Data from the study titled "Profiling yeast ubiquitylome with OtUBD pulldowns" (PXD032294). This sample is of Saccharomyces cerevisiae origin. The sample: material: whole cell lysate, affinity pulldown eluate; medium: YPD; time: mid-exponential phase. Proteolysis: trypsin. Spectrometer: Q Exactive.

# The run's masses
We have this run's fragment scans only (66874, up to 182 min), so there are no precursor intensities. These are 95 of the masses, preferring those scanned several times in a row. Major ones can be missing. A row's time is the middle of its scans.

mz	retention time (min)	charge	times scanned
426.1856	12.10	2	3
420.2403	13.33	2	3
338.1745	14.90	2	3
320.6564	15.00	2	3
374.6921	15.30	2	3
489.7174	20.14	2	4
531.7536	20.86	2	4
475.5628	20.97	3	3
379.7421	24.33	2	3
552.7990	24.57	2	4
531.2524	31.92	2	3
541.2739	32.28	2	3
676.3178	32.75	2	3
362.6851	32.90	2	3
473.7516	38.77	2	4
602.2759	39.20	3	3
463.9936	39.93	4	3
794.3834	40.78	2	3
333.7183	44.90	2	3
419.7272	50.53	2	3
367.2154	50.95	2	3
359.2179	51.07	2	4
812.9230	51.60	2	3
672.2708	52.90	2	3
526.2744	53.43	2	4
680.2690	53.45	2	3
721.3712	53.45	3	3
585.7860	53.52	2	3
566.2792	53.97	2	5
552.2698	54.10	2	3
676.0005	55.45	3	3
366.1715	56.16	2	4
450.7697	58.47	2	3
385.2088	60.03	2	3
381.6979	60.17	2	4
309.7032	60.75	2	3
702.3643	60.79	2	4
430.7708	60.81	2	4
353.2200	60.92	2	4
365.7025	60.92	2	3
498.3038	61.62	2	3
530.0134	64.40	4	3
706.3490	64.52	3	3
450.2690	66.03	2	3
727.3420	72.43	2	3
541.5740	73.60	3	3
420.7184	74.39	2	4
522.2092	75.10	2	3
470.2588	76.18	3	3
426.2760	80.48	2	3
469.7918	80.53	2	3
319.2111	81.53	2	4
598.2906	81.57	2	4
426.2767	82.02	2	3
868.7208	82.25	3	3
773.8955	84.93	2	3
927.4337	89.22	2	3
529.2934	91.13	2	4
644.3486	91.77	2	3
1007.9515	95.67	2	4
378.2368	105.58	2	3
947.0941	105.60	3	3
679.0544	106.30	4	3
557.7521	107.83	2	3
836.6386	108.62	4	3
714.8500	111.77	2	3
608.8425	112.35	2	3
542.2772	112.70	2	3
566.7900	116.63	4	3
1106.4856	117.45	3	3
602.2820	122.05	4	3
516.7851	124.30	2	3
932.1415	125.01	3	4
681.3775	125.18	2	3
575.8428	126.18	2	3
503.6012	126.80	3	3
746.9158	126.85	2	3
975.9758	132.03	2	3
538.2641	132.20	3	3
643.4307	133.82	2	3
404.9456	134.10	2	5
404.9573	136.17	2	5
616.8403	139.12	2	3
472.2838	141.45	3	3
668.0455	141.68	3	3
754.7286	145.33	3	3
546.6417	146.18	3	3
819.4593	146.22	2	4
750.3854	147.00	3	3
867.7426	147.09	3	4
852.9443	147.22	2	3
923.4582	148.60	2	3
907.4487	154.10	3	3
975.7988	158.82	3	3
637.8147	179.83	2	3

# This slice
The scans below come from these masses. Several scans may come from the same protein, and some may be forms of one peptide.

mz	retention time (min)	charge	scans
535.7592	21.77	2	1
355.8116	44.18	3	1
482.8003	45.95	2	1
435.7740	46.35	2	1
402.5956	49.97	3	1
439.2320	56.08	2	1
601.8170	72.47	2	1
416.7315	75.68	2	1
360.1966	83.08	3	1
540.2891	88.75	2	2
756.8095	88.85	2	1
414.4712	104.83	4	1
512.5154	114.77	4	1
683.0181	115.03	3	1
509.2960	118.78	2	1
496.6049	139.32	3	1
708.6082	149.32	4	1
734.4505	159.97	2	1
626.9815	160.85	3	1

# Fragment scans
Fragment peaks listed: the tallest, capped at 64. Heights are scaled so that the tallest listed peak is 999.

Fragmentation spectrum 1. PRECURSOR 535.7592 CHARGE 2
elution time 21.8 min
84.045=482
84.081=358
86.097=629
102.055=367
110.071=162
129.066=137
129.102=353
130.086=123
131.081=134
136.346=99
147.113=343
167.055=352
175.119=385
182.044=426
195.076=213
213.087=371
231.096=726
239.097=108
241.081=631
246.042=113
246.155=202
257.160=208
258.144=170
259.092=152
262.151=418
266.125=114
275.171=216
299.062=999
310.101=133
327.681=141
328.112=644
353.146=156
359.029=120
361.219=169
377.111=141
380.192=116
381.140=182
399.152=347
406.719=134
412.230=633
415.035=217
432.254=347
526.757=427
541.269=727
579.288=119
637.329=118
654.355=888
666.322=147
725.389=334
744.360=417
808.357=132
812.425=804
Interpretation: EESALEHQK
P(correct): 99%
From: Eukaryotic translation initiation factor 2 subunit gamma (GCD11, P32481)
Peak labels: imm E-H2O 84.045, imm K-NH3 84.081, imm L/I 86.097, a1 102.055, imm H 110.071, y1-H2O 129.102, y1-NH3 130.086, y1 147.113, a2 231.096, b2-H2O 241.081, y2-H2O 257.160, y2-NH3 258.144, b2 259.092, internal-HQ 266.125, y2 275.171, y5²⁺ 327.681, b3-H2O 328.112, internal-LEH 380.192, b4-H2O 399.152, y7²⁺ 406.719, y3 412.230, parent-H2O²⁺ 526.757, y4 541.269, y5-NH3 637.329, y5 654.355, y6 725.389, y7 812.425
Likely co-fragmented peptide: DM(ox)NDM(ox)AVSR (2+), giving y1 175.119, y2 262.151, y3 361.219, b3 377.111, y4 432.254, y5 579.288, y7 808.357

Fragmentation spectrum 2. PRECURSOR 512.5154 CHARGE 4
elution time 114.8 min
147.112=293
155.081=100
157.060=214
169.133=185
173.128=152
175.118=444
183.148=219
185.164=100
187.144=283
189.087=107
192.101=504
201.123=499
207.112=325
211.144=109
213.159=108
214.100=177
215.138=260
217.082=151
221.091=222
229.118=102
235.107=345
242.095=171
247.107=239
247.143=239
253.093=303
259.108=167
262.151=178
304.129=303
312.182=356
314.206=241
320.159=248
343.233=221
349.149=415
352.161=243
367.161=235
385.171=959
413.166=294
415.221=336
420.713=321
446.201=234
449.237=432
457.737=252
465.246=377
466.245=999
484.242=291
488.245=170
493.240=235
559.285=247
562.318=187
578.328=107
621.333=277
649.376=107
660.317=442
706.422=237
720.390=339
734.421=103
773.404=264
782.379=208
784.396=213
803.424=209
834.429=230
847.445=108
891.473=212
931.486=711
Interpretation: YANPLLDTLDPNGTIHHR
P(correct): 99%
From: Probable phosphatase PSR2 (PSR2, Q07949)
Peak labels: y1 175.118, a2 207.112, b2 235.107, b3 349.149, b4 446.201, y3 449.237, y8-NH3²⁺ 457.737, y8²⁺ 466.245, b5 559.285, y4 562.318, y6 720.390, y7 834.429, y8 931.486

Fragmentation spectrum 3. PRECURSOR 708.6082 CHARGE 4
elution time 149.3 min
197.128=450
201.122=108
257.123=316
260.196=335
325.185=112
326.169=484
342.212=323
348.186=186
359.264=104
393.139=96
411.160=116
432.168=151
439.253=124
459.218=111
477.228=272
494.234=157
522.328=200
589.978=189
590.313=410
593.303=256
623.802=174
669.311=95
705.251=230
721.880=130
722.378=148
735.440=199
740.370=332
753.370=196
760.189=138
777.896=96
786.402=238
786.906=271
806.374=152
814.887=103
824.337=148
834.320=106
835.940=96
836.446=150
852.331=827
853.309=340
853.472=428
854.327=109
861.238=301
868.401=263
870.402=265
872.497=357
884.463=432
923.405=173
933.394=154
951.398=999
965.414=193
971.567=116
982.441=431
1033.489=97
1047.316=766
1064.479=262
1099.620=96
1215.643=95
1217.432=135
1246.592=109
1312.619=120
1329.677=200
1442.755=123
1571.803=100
Interpretation: YMHSADFVLPVEIDDQVHNVYVIK
P(correct): 99%
From: Probable phosphatase PSR2 (PSR2, Q07949)
Peak labels: y2 260.196, internal-PVE 326.169, y3 359.264, internal-HSAD 411.160, b3 432.168, internal-LPVE 439.253, y4 522.328, y15³⁺ 589.978, internal-PVEIDD 669.311, y12²⁺ 721.880, y12²⁺ isotope 722.378, y6 735.440, y13-NH3²⁺ 777.896, y13²⁺ 786.402, y13²⁺ isotope 786.906, a7 824.337, b7-H2O 834.320, y14²⁺ 835.940, y14²⁺ isotope 836.446, b7 852.331, y7 872.497, y15²⁺ 884.463, a8 923.405, b8-H2O 933.394, b8 951.398, y8 971.567, b9 1064.479, y9 1099.620, y11 1329.677, y12 1442.755, y13 1571.803
Likely co-fragmented peptide: AGVHEVFLIC(mmts)SSHANQINDYIENSK (4+), giving y3 348.186, y4 477.228, b5 494.234, y5 590.313, b6 593.303, b7 740.370, y6 753.370, y7 868.401, y8 982.441

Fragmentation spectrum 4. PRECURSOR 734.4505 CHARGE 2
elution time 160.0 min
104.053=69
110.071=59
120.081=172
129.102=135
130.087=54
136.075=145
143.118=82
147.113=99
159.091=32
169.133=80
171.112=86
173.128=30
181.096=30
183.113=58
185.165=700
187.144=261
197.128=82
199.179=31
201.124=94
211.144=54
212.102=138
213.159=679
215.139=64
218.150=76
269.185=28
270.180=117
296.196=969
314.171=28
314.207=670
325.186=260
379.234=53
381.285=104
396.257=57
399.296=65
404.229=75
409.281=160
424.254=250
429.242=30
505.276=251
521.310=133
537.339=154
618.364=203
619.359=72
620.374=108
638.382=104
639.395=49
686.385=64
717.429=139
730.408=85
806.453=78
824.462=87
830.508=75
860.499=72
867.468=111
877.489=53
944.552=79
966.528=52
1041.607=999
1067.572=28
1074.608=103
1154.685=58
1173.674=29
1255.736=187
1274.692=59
Interpretation: LVTIPNLVITWAK
P(correct): 99%
From: Histidine protein methyltransferase 1 (HPM1, P40481)
Peak labels: y1-H2O 129.102, y1-NH3 130.087, y1 147.113, imm W 159.091, a2 185.165, internal-TI-CO 187.144, internal-TI-H2O 197.128, y2-NH3 201.124, internal-IP 211.144, internal-PN 212.102, b2 213.159, internal-TI 215.139, y2 218.150, b3-H2O 296.196, b3 314.207, internal-IPN 325.186, y3 404.229, b4-H2O 409.281, internal-PNLV 424.254, y4 505.276, y9²⁺ 521.310, internal-PNLVI 537.339, y5 618.364, y11-H2O²⁺ 619.359, b6-H2O 620.374, b6 638.382, y6 717.429, y7 830.508, y8 944.552, y9 1041.607, y10 1154.685, y11 1255.736

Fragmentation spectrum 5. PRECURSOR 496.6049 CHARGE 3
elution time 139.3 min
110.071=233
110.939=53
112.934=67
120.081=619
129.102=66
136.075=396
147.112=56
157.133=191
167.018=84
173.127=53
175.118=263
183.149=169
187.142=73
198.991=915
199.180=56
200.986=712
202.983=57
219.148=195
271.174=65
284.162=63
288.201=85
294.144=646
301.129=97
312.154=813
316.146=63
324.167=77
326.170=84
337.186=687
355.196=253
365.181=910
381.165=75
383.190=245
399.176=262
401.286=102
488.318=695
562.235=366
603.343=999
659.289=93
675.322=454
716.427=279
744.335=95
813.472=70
Interpretation: NFHYLPLDSLIR
P(correct): 99%
From: Conserved oligomeric Golgi complex subunit 2 (COG2, P53271)
Peak labels: imm H 110.071, imm F 120.081, imm Y 136.075, y1 175.118, y2-NH3 271.174, y2 288.201, internal-HY 301.129, internal-LDS 316.146, internal-PLD 326.170, b3-H2O 381.165, b3 399.176, y3 401.286, y4 488.318, b4 562.235, y5 603.343, b5 675.322, y6 716.427, y7 813.472

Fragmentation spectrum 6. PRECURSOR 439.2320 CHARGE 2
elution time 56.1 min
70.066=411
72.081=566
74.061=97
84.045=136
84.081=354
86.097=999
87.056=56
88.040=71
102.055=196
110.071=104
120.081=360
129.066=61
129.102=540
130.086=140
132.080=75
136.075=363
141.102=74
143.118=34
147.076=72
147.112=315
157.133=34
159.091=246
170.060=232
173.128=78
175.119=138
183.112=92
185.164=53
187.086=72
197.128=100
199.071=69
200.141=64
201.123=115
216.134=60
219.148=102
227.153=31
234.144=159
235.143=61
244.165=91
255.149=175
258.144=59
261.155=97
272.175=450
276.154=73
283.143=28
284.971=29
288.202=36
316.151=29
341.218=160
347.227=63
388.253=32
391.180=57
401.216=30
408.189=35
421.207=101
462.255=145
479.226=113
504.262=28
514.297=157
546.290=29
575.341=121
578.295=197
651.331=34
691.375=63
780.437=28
Interpretation: WIVAM(ox)NK
P(correct): 99%
From: 1-(5-phosphoribosyl)-5-[(5-phosphoribosylamino)methylideneamino] imidazole-4-carboxamide isomerase (HIS6, P40545)
Peak labels: imm V 72.081, imm K-NH3 84.081, imm L/I 86.097, imm N 87.056, y1-H2O 129.102, y1-NH3 130.086, y1 147.112, imm W 159.091, y2 261.155, a2 272.175, y3 408.189, y4 479.226, y5-CH4SO 514.297, y5 578.295, y6 691.375

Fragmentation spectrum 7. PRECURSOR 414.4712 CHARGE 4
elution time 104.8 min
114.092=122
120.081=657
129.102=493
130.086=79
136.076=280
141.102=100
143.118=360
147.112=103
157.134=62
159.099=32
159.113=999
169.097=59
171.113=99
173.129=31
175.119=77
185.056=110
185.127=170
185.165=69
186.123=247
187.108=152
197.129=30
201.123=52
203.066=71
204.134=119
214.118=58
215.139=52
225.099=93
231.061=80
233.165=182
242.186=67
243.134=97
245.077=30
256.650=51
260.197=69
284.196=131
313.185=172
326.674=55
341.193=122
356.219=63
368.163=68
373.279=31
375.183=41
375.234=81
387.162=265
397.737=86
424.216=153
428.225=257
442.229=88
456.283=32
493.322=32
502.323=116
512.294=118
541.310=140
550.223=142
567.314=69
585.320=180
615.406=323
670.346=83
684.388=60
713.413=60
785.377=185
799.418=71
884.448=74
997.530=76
Interpretation: SVDDLKLVDELSHGK
P(correct): 99%
From: 1-(5-phosphoribosyl)-5-[(5-phosphoribosylamino)methylideneamino] imidazole-4-carboxamide isomerase (HIS6, P40545)
Peak labels: y1-H2O 129.102, y1-NH3 130.086, y1 147.112, a2 159.113, b2-H2O 169.097, y2-H2O 186.123, b2 187.108, y2 204.134, y6-H2O²⁺ 326.674, y3 341.193, y4 428.225, internal-KLVD 456.283, y5 541.310, y6 670.346, y7 785.377, y8 884.448, y9 997.530

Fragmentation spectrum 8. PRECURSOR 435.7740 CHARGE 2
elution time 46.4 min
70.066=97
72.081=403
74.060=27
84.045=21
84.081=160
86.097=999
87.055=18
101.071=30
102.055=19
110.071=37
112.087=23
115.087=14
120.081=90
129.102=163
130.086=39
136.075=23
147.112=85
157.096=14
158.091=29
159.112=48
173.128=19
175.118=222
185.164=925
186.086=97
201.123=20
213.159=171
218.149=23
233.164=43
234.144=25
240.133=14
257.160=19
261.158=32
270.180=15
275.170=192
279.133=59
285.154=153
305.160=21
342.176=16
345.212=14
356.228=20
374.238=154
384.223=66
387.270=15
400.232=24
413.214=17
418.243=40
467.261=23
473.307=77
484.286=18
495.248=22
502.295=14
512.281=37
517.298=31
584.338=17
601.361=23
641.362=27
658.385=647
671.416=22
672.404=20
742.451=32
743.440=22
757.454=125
Interpretation: LVGQVVGAK
P(correct): 99%
From: Eukaryotic translation initiation factor 2 subunit gamma (GCD11, P32481)
Peak labels: imm V 72.081, imm Q-NH3 84.045, imm K-NH3 84.081, imm L/I 86.097, imm Q 101.071, y1-H2O 129.102, y1-NH3 130.086, y1 147.112, internal-VG 157.096, internal-GQ-CO 158.091, a2 185.164, internal-GQ 186.086, y2-NH3 201.123, b2 213.159, y2 218.149, y3-H2O 257.160, b3 270.180, y3 275.170, internal-VGQ 285.154, y4-H2O 356.228, y4 374.238, internal-VGQV 384.223, y5 473.307, y6-NH3 584.338, y6 601.361, y7-NH3 641.362, y7 658.385, y8 757.454

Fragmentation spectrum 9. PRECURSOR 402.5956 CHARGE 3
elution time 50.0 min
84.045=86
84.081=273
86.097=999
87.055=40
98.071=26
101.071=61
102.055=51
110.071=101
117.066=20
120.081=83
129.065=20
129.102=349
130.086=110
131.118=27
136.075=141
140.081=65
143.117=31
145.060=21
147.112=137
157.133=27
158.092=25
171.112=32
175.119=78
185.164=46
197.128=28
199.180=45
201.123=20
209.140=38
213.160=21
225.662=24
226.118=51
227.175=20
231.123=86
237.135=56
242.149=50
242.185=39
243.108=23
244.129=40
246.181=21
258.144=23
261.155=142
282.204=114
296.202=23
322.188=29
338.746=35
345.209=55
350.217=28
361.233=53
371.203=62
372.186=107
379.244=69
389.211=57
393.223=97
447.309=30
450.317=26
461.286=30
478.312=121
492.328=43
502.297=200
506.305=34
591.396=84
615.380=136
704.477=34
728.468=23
Interpretation: LKHVIILQNK
P(correct): 99%
From: Eukaryotic translation initiation factor 2 subunit gamma (GCD11, P32481)
Peak labels: imm Q-NH3 84.045, imm K-NH3 84.081, imm L/I 86.097, imm N 87.055, imm Q 101.071, imm H 110.071, y1-H2O 129.102, y1-NH3 130.086, y1 147.112, internal-VI-CO 185.164, internal-II-CO 199.180, internal-HV-CO 209.140, internal-VI 213.160, internal-II 227.175, internal-HV 237.135, internal-LQ 242.149, b2 242.185, internal-QN 243.108, y2-NH3 244.129, y2 261.155, b5²⁺ 296.202, internal-HVI 350.217, b3-H2O 361.233, y3-H2O 371.203, y3-NH3 372.186, b3 379.244, y3 389.211, a4 450.317, b4-NH3 461.286, b4 478.312, y4 502.297, b5 591.396, y5 615.380, b6 704.477, y6 728.468

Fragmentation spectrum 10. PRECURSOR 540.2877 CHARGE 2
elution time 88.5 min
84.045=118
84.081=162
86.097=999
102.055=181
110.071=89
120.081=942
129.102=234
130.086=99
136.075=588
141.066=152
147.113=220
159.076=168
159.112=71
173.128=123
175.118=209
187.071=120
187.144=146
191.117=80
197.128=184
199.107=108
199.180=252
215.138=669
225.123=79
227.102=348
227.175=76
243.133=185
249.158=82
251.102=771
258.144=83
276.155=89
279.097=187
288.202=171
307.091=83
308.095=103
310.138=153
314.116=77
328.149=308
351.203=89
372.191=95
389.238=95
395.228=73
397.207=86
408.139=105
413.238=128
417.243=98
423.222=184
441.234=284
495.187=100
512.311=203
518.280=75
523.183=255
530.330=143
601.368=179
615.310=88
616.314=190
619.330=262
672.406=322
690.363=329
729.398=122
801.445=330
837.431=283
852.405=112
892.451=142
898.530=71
Interpretation: ELFATEIEK
P(correct): 90%
From: Conserved oligomeric Golgi complex subunit 2 (COG2, P53271)
Peak labels: imm E-H2O 84.045, imm K-NH3 84.081, imm L/I 86.097, a1 102.055, imm F 120.081, y1-H2O 129.102, y1-NH3 130.086, y1 147.113, a2 215.138, b2-H2O 225.123, b2 243.133, y2-H2O 258.144, y2 276.155, b3-H2O 372.191, y3 389.238, y4 518.280, y5 619.330, y6 690.363, y7 837.431

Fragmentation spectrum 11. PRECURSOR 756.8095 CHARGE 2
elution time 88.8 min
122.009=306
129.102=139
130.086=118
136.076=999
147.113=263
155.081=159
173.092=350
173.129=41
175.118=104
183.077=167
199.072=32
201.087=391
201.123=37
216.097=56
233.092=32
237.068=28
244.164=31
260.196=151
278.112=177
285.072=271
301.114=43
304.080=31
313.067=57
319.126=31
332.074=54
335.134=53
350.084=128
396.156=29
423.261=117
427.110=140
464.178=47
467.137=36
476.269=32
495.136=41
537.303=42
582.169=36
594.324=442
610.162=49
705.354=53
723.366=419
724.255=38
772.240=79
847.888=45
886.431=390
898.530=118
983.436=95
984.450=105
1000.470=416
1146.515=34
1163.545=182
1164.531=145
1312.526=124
Interpretation: EAC(mmts)YNYEGNYIK
P(correct): 99%
From: Probable phosphatase PSR2 (PSR2, Q07949) (or a close relative)
Peak labels: y1-H2O 129.102, y1-NH3 130.086, imm Y 136.076, y1 147.113, a2 173.092, b2-H2O 183.077, b2 201.087, y2 260.196, internal-YN 278.112, internal-C(mmts)Y-CO 285.072, internal-EGN 301.114, internal-C(mmts)Y 313.067, b3-H2O 332.074, internal-GNY 335.134, b3 350.084, y3 423.261, internal-C(mmts)YN 427.110, internal-NYEG 464.178, b4-H2O 495.136, y4 537.303, y5 594.324, b5-NH3 610.162, y6-H2O 705.354, y6 723.366, b6-H2O 772.240, y7 886.431, y8 1000.470, y9-NH3 1146.515, y9 1163.545, y10 1312.526

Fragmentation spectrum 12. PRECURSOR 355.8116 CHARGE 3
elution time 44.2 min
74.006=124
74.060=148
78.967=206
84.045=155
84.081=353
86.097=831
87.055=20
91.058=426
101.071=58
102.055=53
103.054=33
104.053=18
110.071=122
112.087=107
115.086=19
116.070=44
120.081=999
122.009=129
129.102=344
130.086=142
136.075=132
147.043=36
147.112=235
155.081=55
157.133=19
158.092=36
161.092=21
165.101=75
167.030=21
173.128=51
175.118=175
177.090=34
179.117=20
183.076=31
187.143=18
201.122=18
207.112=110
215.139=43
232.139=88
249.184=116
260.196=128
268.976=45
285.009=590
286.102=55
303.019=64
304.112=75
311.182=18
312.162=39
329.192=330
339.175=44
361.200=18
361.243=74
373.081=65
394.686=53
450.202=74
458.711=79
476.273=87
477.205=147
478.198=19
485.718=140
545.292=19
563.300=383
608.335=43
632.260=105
Interpretation: C(mmts)QRPGC(mmts)PGR
P(correct): 90%
From: Eukaryotic translation initiation factor 2 subunit gamma (GCD11, P32481)
Peak labels: imm Q-NH3 84.045, imm Q 101.071, imm R-NH3 112.087, a1 122.009, y1-NH3 158.092, y3²⁺ 165.101, y1 175.118, y2 232.139, y3-H2O 311.182, y3-NH3 312.162, y3 329.192, y7²⁺ 394.686, y8-NH3²⁺ 450.202, y8²⁺ 458.711, y6 632.260

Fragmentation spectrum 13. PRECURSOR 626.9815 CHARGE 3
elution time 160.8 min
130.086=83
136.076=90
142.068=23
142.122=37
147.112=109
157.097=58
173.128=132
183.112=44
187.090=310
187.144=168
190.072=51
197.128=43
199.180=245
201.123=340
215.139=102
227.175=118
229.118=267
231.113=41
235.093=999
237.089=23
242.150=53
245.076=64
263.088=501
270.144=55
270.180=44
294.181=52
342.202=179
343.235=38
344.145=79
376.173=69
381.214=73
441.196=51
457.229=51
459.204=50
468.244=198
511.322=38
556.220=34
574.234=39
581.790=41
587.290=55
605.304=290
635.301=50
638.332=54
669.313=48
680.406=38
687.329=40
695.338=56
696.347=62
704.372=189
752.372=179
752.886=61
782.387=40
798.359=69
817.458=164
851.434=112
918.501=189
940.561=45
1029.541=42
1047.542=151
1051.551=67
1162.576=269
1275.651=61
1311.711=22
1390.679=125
Interpretation: C(mmts)LILDLDETLVHSSFK
P(correct): 99%
From: Probable phosphatase PSR2 (PSR2, Q07949) (or a close relative)
Peak labels: y1-NH3 130.086, y1 147.112, internal-TL-CO 187.144, internal-TL-H2O 197.128, internal-LI-CO 199.180, internal-LD-CO 201.123, internal-TL 215.139, internal-LI 227.175, internal-LD 229.118, a2 235.093, b2-H2O 245.076, b2 263.088, y2 294.181, internal-ILD 342.202, internal-DLD 344.145, b3 376.173, y3 381.214, internal-LDLD 457.229, internal-LDET 459.204, y4 468.244, y10²⁺ 581.790, y5-H2O 587.290, y5 605.304, y11²⁺ 638.332, y12-NH3²⁺ 687.329, y6 704.372, y7 817.458, y8 918.501, y9-H2O 1029.541, y9 1047.542, y10 1162.576, y11 1275.651, y12 1390.679

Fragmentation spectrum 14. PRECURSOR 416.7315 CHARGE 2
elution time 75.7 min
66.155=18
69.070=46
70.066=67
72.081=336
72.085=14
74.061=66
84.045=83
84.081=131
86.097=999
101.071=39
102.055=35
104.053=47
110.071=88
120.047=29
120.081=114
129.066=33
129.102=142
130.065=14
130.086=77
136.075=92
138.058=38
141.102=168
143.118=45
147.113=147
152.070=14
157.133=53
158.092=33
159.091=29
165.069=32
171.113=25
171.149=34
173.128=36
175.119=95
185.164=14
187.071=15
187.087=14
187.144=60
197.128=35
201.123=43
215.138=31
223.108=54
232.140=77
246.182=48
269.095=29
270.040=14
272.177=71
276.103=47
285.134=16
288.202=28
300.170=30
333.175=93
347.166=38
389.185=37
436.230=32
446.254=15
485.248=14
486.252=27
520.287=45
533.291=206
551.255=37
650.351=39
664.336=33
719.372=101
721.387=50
Interpretation: IWSIGEK
P(correct): 98%
From: Probable di- and tripeptidase DUG2 (DUG2, P38149)
Peak labels: imm E-H2O 84.045, imm K-NH3 84.081, imm L/I 86.097, imm E 102.055, y1-H2O 129.102, y1-NH3 130.086, y1 147.113, imm W 159.091, a2 272.177, b2 300.170, y3 333.175, y5 533.291, y6 719.372

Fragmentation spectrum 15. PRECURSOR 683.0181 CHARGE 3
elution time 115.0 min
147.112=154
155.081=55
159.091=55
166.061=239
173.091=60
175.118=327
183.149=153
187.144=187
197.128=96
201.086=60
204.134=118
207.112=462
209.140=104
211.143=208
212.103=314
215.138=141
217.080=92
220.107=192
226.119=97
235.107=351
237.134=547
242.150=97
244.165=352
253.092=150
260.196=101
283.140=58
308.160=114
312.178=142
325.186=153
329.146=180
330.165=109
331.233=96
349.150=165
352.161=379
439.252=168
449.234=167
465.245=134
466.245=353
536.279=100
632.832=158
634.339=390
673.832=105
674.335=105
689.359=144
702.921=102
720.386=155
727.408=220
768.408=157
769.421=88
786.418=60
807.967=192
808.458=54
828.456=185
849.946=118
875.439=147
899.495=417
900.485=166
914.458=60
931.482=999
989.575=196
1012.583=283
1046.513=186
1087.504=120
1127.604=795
The same neutral mass as scan 2, at another charge and at about the same time. The peaks in common include scan 2's b2, b3, y1, y3, y6, y8 and y8²⁺.
Interpretation: YANPLLDTLDPNGTIHHR
P(correct): 90%
From: Probable phosphatase PSR2 (PSR2, Q07949)
Peak labels: y1 175.118, a2 207.112, b2 235.107, internal-ANP 283.140, y2 312.178, internal-NPL 325.186, internal-LDT 330.165, b3 349.150, internal-PLLD 439.252, y3 449.234, y8²⁺ 466.245, y6 720.386, y15²⁺ 849.946, y8-NH3 914.458, y8 931.482, y9 1046.513

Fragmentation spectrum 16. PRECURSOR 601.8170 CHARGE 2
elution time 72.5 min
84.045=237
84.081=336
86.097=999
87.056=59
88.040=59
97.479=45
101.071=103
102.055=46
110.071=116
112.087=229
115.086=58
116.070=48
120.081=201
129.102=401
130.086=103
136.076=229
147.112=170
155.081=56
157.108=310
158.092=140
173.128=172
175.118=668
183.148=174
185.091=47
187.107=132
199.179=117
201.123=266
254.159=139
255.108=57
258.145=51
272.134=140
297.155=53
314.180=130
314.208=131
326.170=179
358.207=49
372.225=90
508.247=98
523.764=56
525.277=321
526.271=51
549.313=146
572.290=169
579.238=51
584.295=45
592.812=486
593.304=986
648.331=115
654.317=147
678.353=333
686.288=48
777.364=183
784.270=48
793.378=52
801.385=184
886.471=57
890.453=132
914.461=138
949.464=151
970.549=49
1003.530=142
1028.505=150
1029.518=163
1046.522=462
Interpretation: RPGVDEFLNR
P(correct): 99%
From: Probable phosphatase PSR2 (PSR2, Q07949)
Peak labels: imm E-H2O 84.045, imm L/I 86.097, imm N 87.056, imm D 88.040, imm E 102.055, imm R-NH3 112.087, imm F 120.081, internal-PG 155.081, y1-H2O 157.108, y1-NH3 158.092, y1 175.118, b2 254.159, y2-NH3 272.134, b5-NH3 508.247, y9²⁺ 523.764, b5 525.277, y4 549.313, parent-H2O²⁺ 592.812, parent-NH3²⁺ 593.304, b6 654.317, y5 678.353, y6 793.378, b7 801.385, a8 886.471, b8 914.461, y8 949.464, b9 1028.505, y9 1046.522

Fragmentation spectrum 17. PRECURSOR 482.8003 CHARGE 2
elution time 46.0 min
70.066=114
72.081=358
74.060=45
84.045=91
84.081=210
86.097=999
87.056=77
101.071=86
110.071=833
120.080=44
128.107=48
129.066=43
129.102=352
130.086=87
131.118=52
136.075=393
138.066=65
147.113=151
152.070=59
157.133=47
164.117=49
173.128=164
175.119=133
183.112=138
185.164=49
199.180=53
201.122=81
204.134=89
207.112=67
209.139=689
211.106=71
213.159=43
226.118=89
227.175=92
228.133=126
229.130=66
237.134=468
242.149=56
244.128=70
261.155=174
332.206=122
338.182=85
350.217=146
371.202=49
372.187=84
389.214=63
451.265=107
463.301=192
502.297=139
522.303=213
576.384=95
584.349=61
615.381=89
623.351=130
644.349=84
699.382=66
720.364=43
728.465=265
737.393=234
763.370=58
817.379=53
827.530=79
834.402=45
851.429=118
Compared with scan 9, this peptide measures about 241.18 Da lighter. Recurring here: that scan's y1, y2, y3, y4, y5 and y6. Shifted by that mass: that scan's b4 to 237.134 (b2 here), b5 to 350.217 (b3 here), b6 to 463.301 (b4 here).
Interpretation: HVIILQNK
P(correct): 99%
From: Eukaryotic translation initiation factor 2 subunit gamma (GCD11, P32481)
Peak labels: imm V 72.081, imm Q-NH3 84.045, imm K-NH3 84.081, imm L/I 86.097, imm N 87.056, imm Q 101.071, imm H 110.071, y1-H2O 129.102, y1-NH3 130.086, y1 147.113, internal-VI-CO 185.164, internal-II-CO 199.180, a2 209.139, internal-VI 213.159, internal-II 227.175, b2 237.134, internal-LQ 242.149, y2-NH3 244.128, y2 261.155, b3-H2O 332.206, b3 350.217, y3-H2O 371.202, y3-NH3 372.187, y3 389.214, b4 463.301, y4 502.297, b5 576.384, y5 615.381, y6 728.465, y7 827.530

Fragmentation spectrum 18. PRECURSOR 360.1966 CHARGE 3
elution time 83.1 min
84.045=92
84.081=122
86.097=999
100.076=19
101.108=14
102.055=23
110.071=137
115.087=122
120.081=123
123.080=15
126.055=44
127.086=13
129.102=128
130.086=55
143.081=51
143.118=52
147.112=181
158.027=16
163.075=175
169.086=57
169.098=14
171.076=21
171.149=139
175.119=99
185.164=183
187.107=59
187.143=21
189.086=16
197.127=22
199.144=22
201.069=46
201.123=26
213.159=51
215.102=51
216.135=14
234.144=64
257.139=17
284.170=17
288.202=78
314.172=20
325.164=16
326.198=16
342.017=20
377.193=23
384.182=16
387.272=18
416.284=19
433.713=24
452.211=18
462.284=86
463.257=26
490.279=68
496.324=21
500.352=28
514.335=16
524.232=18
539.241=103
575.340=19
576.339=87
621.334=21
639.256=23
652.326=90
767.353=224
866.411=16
Interpretation: IVVDLSC(mmts)RK
P(correct): 99%
From: 1-(5-phosphoribosyl)-5-[(5-phosphoribosylamino)methylideneamino] imidazole-4-carboxamide isomerase (HIS6, P40545)
Peak labels: imm K-NH3 84.081, imm L/I 86.097, imm K 101.108, y1-H2O 129.102, y1-NH3 130.086, y1 147.112, internal-VV-CO 171.149, a2 185.164, internal-VD-CO 187.107, internal-VV 199.144, internal-LS 201.123, b2 213.159, internal-VD 215.102, internal-VVD 314.172, y6²⁺ 384.182, y7²⁺ 433.713, y3 452.211, y4 539.241, y5 652.326, y6 767.353, y7 866.411

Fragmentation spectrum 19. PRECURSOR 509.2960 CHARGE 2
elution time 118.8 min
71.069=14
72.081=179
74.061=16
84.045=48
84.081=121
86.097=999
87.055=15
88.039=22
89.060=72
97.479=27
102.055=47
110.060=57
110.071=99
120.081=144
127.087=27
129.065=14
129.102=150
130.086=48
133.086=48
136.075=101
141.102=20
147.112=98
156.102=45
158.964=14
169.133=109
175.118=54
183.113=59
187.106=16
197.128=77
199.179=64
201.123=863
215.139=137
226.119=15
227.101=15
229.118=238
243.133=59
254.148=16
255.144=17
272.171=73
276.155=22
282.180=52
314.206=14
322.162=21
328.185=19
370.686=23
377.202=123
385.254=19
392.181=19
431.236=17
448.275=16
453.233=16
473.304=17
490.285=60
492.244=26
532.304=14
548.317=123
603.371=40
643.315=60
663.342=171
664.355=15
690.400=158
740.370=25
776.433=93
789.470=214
Interpretation: DIVSLITEK
P(correct): 99%
From: Hydroxymethylpyrimidine/phosphomethylpyrimidine kinase THI20 (THI20, Q08224)
Peak labels: imm V 72.081, imm T 74.061, imm E-H2O 84.045, imm K-NH3 84.081, imm L/I 86.097, a1 88.039, imm E 102.055, y1-H2O 129.102, y1-NH3 130.086, y1 147.112, internal-VS 187.106, internal-IT-H2O 197.128, a2 201.123, internal-IT 215.139, b2 229.118, y2 276.155, internal-SLI 314.206, b3 328.185, y3 377.202, y4 490.285, y5 603.371, y6 690.400, y7 789.470

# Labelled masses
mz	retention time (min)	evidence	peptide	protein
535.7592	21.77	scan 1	EESALEHQK	GCD11
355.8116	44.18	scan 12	C(mmts)QRPGC(mmts)PGR	GCD11
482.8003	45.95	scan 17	HVIILQNK	GCD11
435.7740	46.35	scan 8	LVGQVVGAK	GCD11
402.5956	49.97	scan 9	LKHVIILQNK	GCD11
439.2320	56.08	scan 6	WIVAM(ox)NK	HIS6
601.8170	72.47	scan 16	RPGVDEFLNR	PSR2
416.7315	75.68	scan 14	IWSIGEK	DUG2
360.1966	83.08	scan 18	IVVDLSC(mmts)RK	HIS6
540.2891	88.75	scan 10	ELFATEIEK	COG2
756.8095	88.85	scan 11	EAC(mmts)YNYEGNYIK	PSR2 (or a close relative)
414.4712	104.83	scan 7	SVDDLKLVDELSHGK	HIS6
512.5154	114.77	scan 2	YANPLLDTLDPNGTIHHR	PSR2
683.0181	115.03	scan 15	YANPLLDTLDPNGTIHHR	PSR2
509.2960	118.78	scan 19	DIVSLITEK	THI20
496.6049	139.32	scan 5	NFHYLPLDSLIR	COG2
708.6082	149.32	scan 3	YMHSADFVLPVEIDDQVHNVYVIK	PSR2
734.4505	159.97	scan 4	LVTIPNLVITWAK	HPM1
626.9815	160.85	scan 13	C(mmts)LILDLDETLVHSSFK	PSR2 (or a close relative)

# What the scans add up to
- Scans 1, 8, 9, 12 and 17: 5 peptides of Eukaryotic translation initiation factor 2 subunit gamma (GCD11, P32481). These scans cover residues 174-182, 241-250, 256-264 and 412-420 of its 527 residues.
- Scans 2, 3, 11, 13, 15 and 16: 5 peptides of Probable phosphatase PSR2 (PSR2, Q07949). These scans cover residues 229-278, 295-312 and 316-327 of its 397 residues. 2 of the peptides could also come from a close relative.
- Scans 5 and 10: 2 peptides of Conserved oligomeric Golgi complex subunit 2 (COG2, P53271). These scans cover residues 22-30 and 54-65 of its 262 residues.
- Scans 6, 7 and 18: 3 peptides of 1-(5-phosphoribosyl)-5-[(5-phosphoribosylamino)methylideneamino] imidazole-4-carboxamide isomerase (HIS6, P40545). These scans cover residues 131-139, 145-151 and 217-231 of its 261 residues.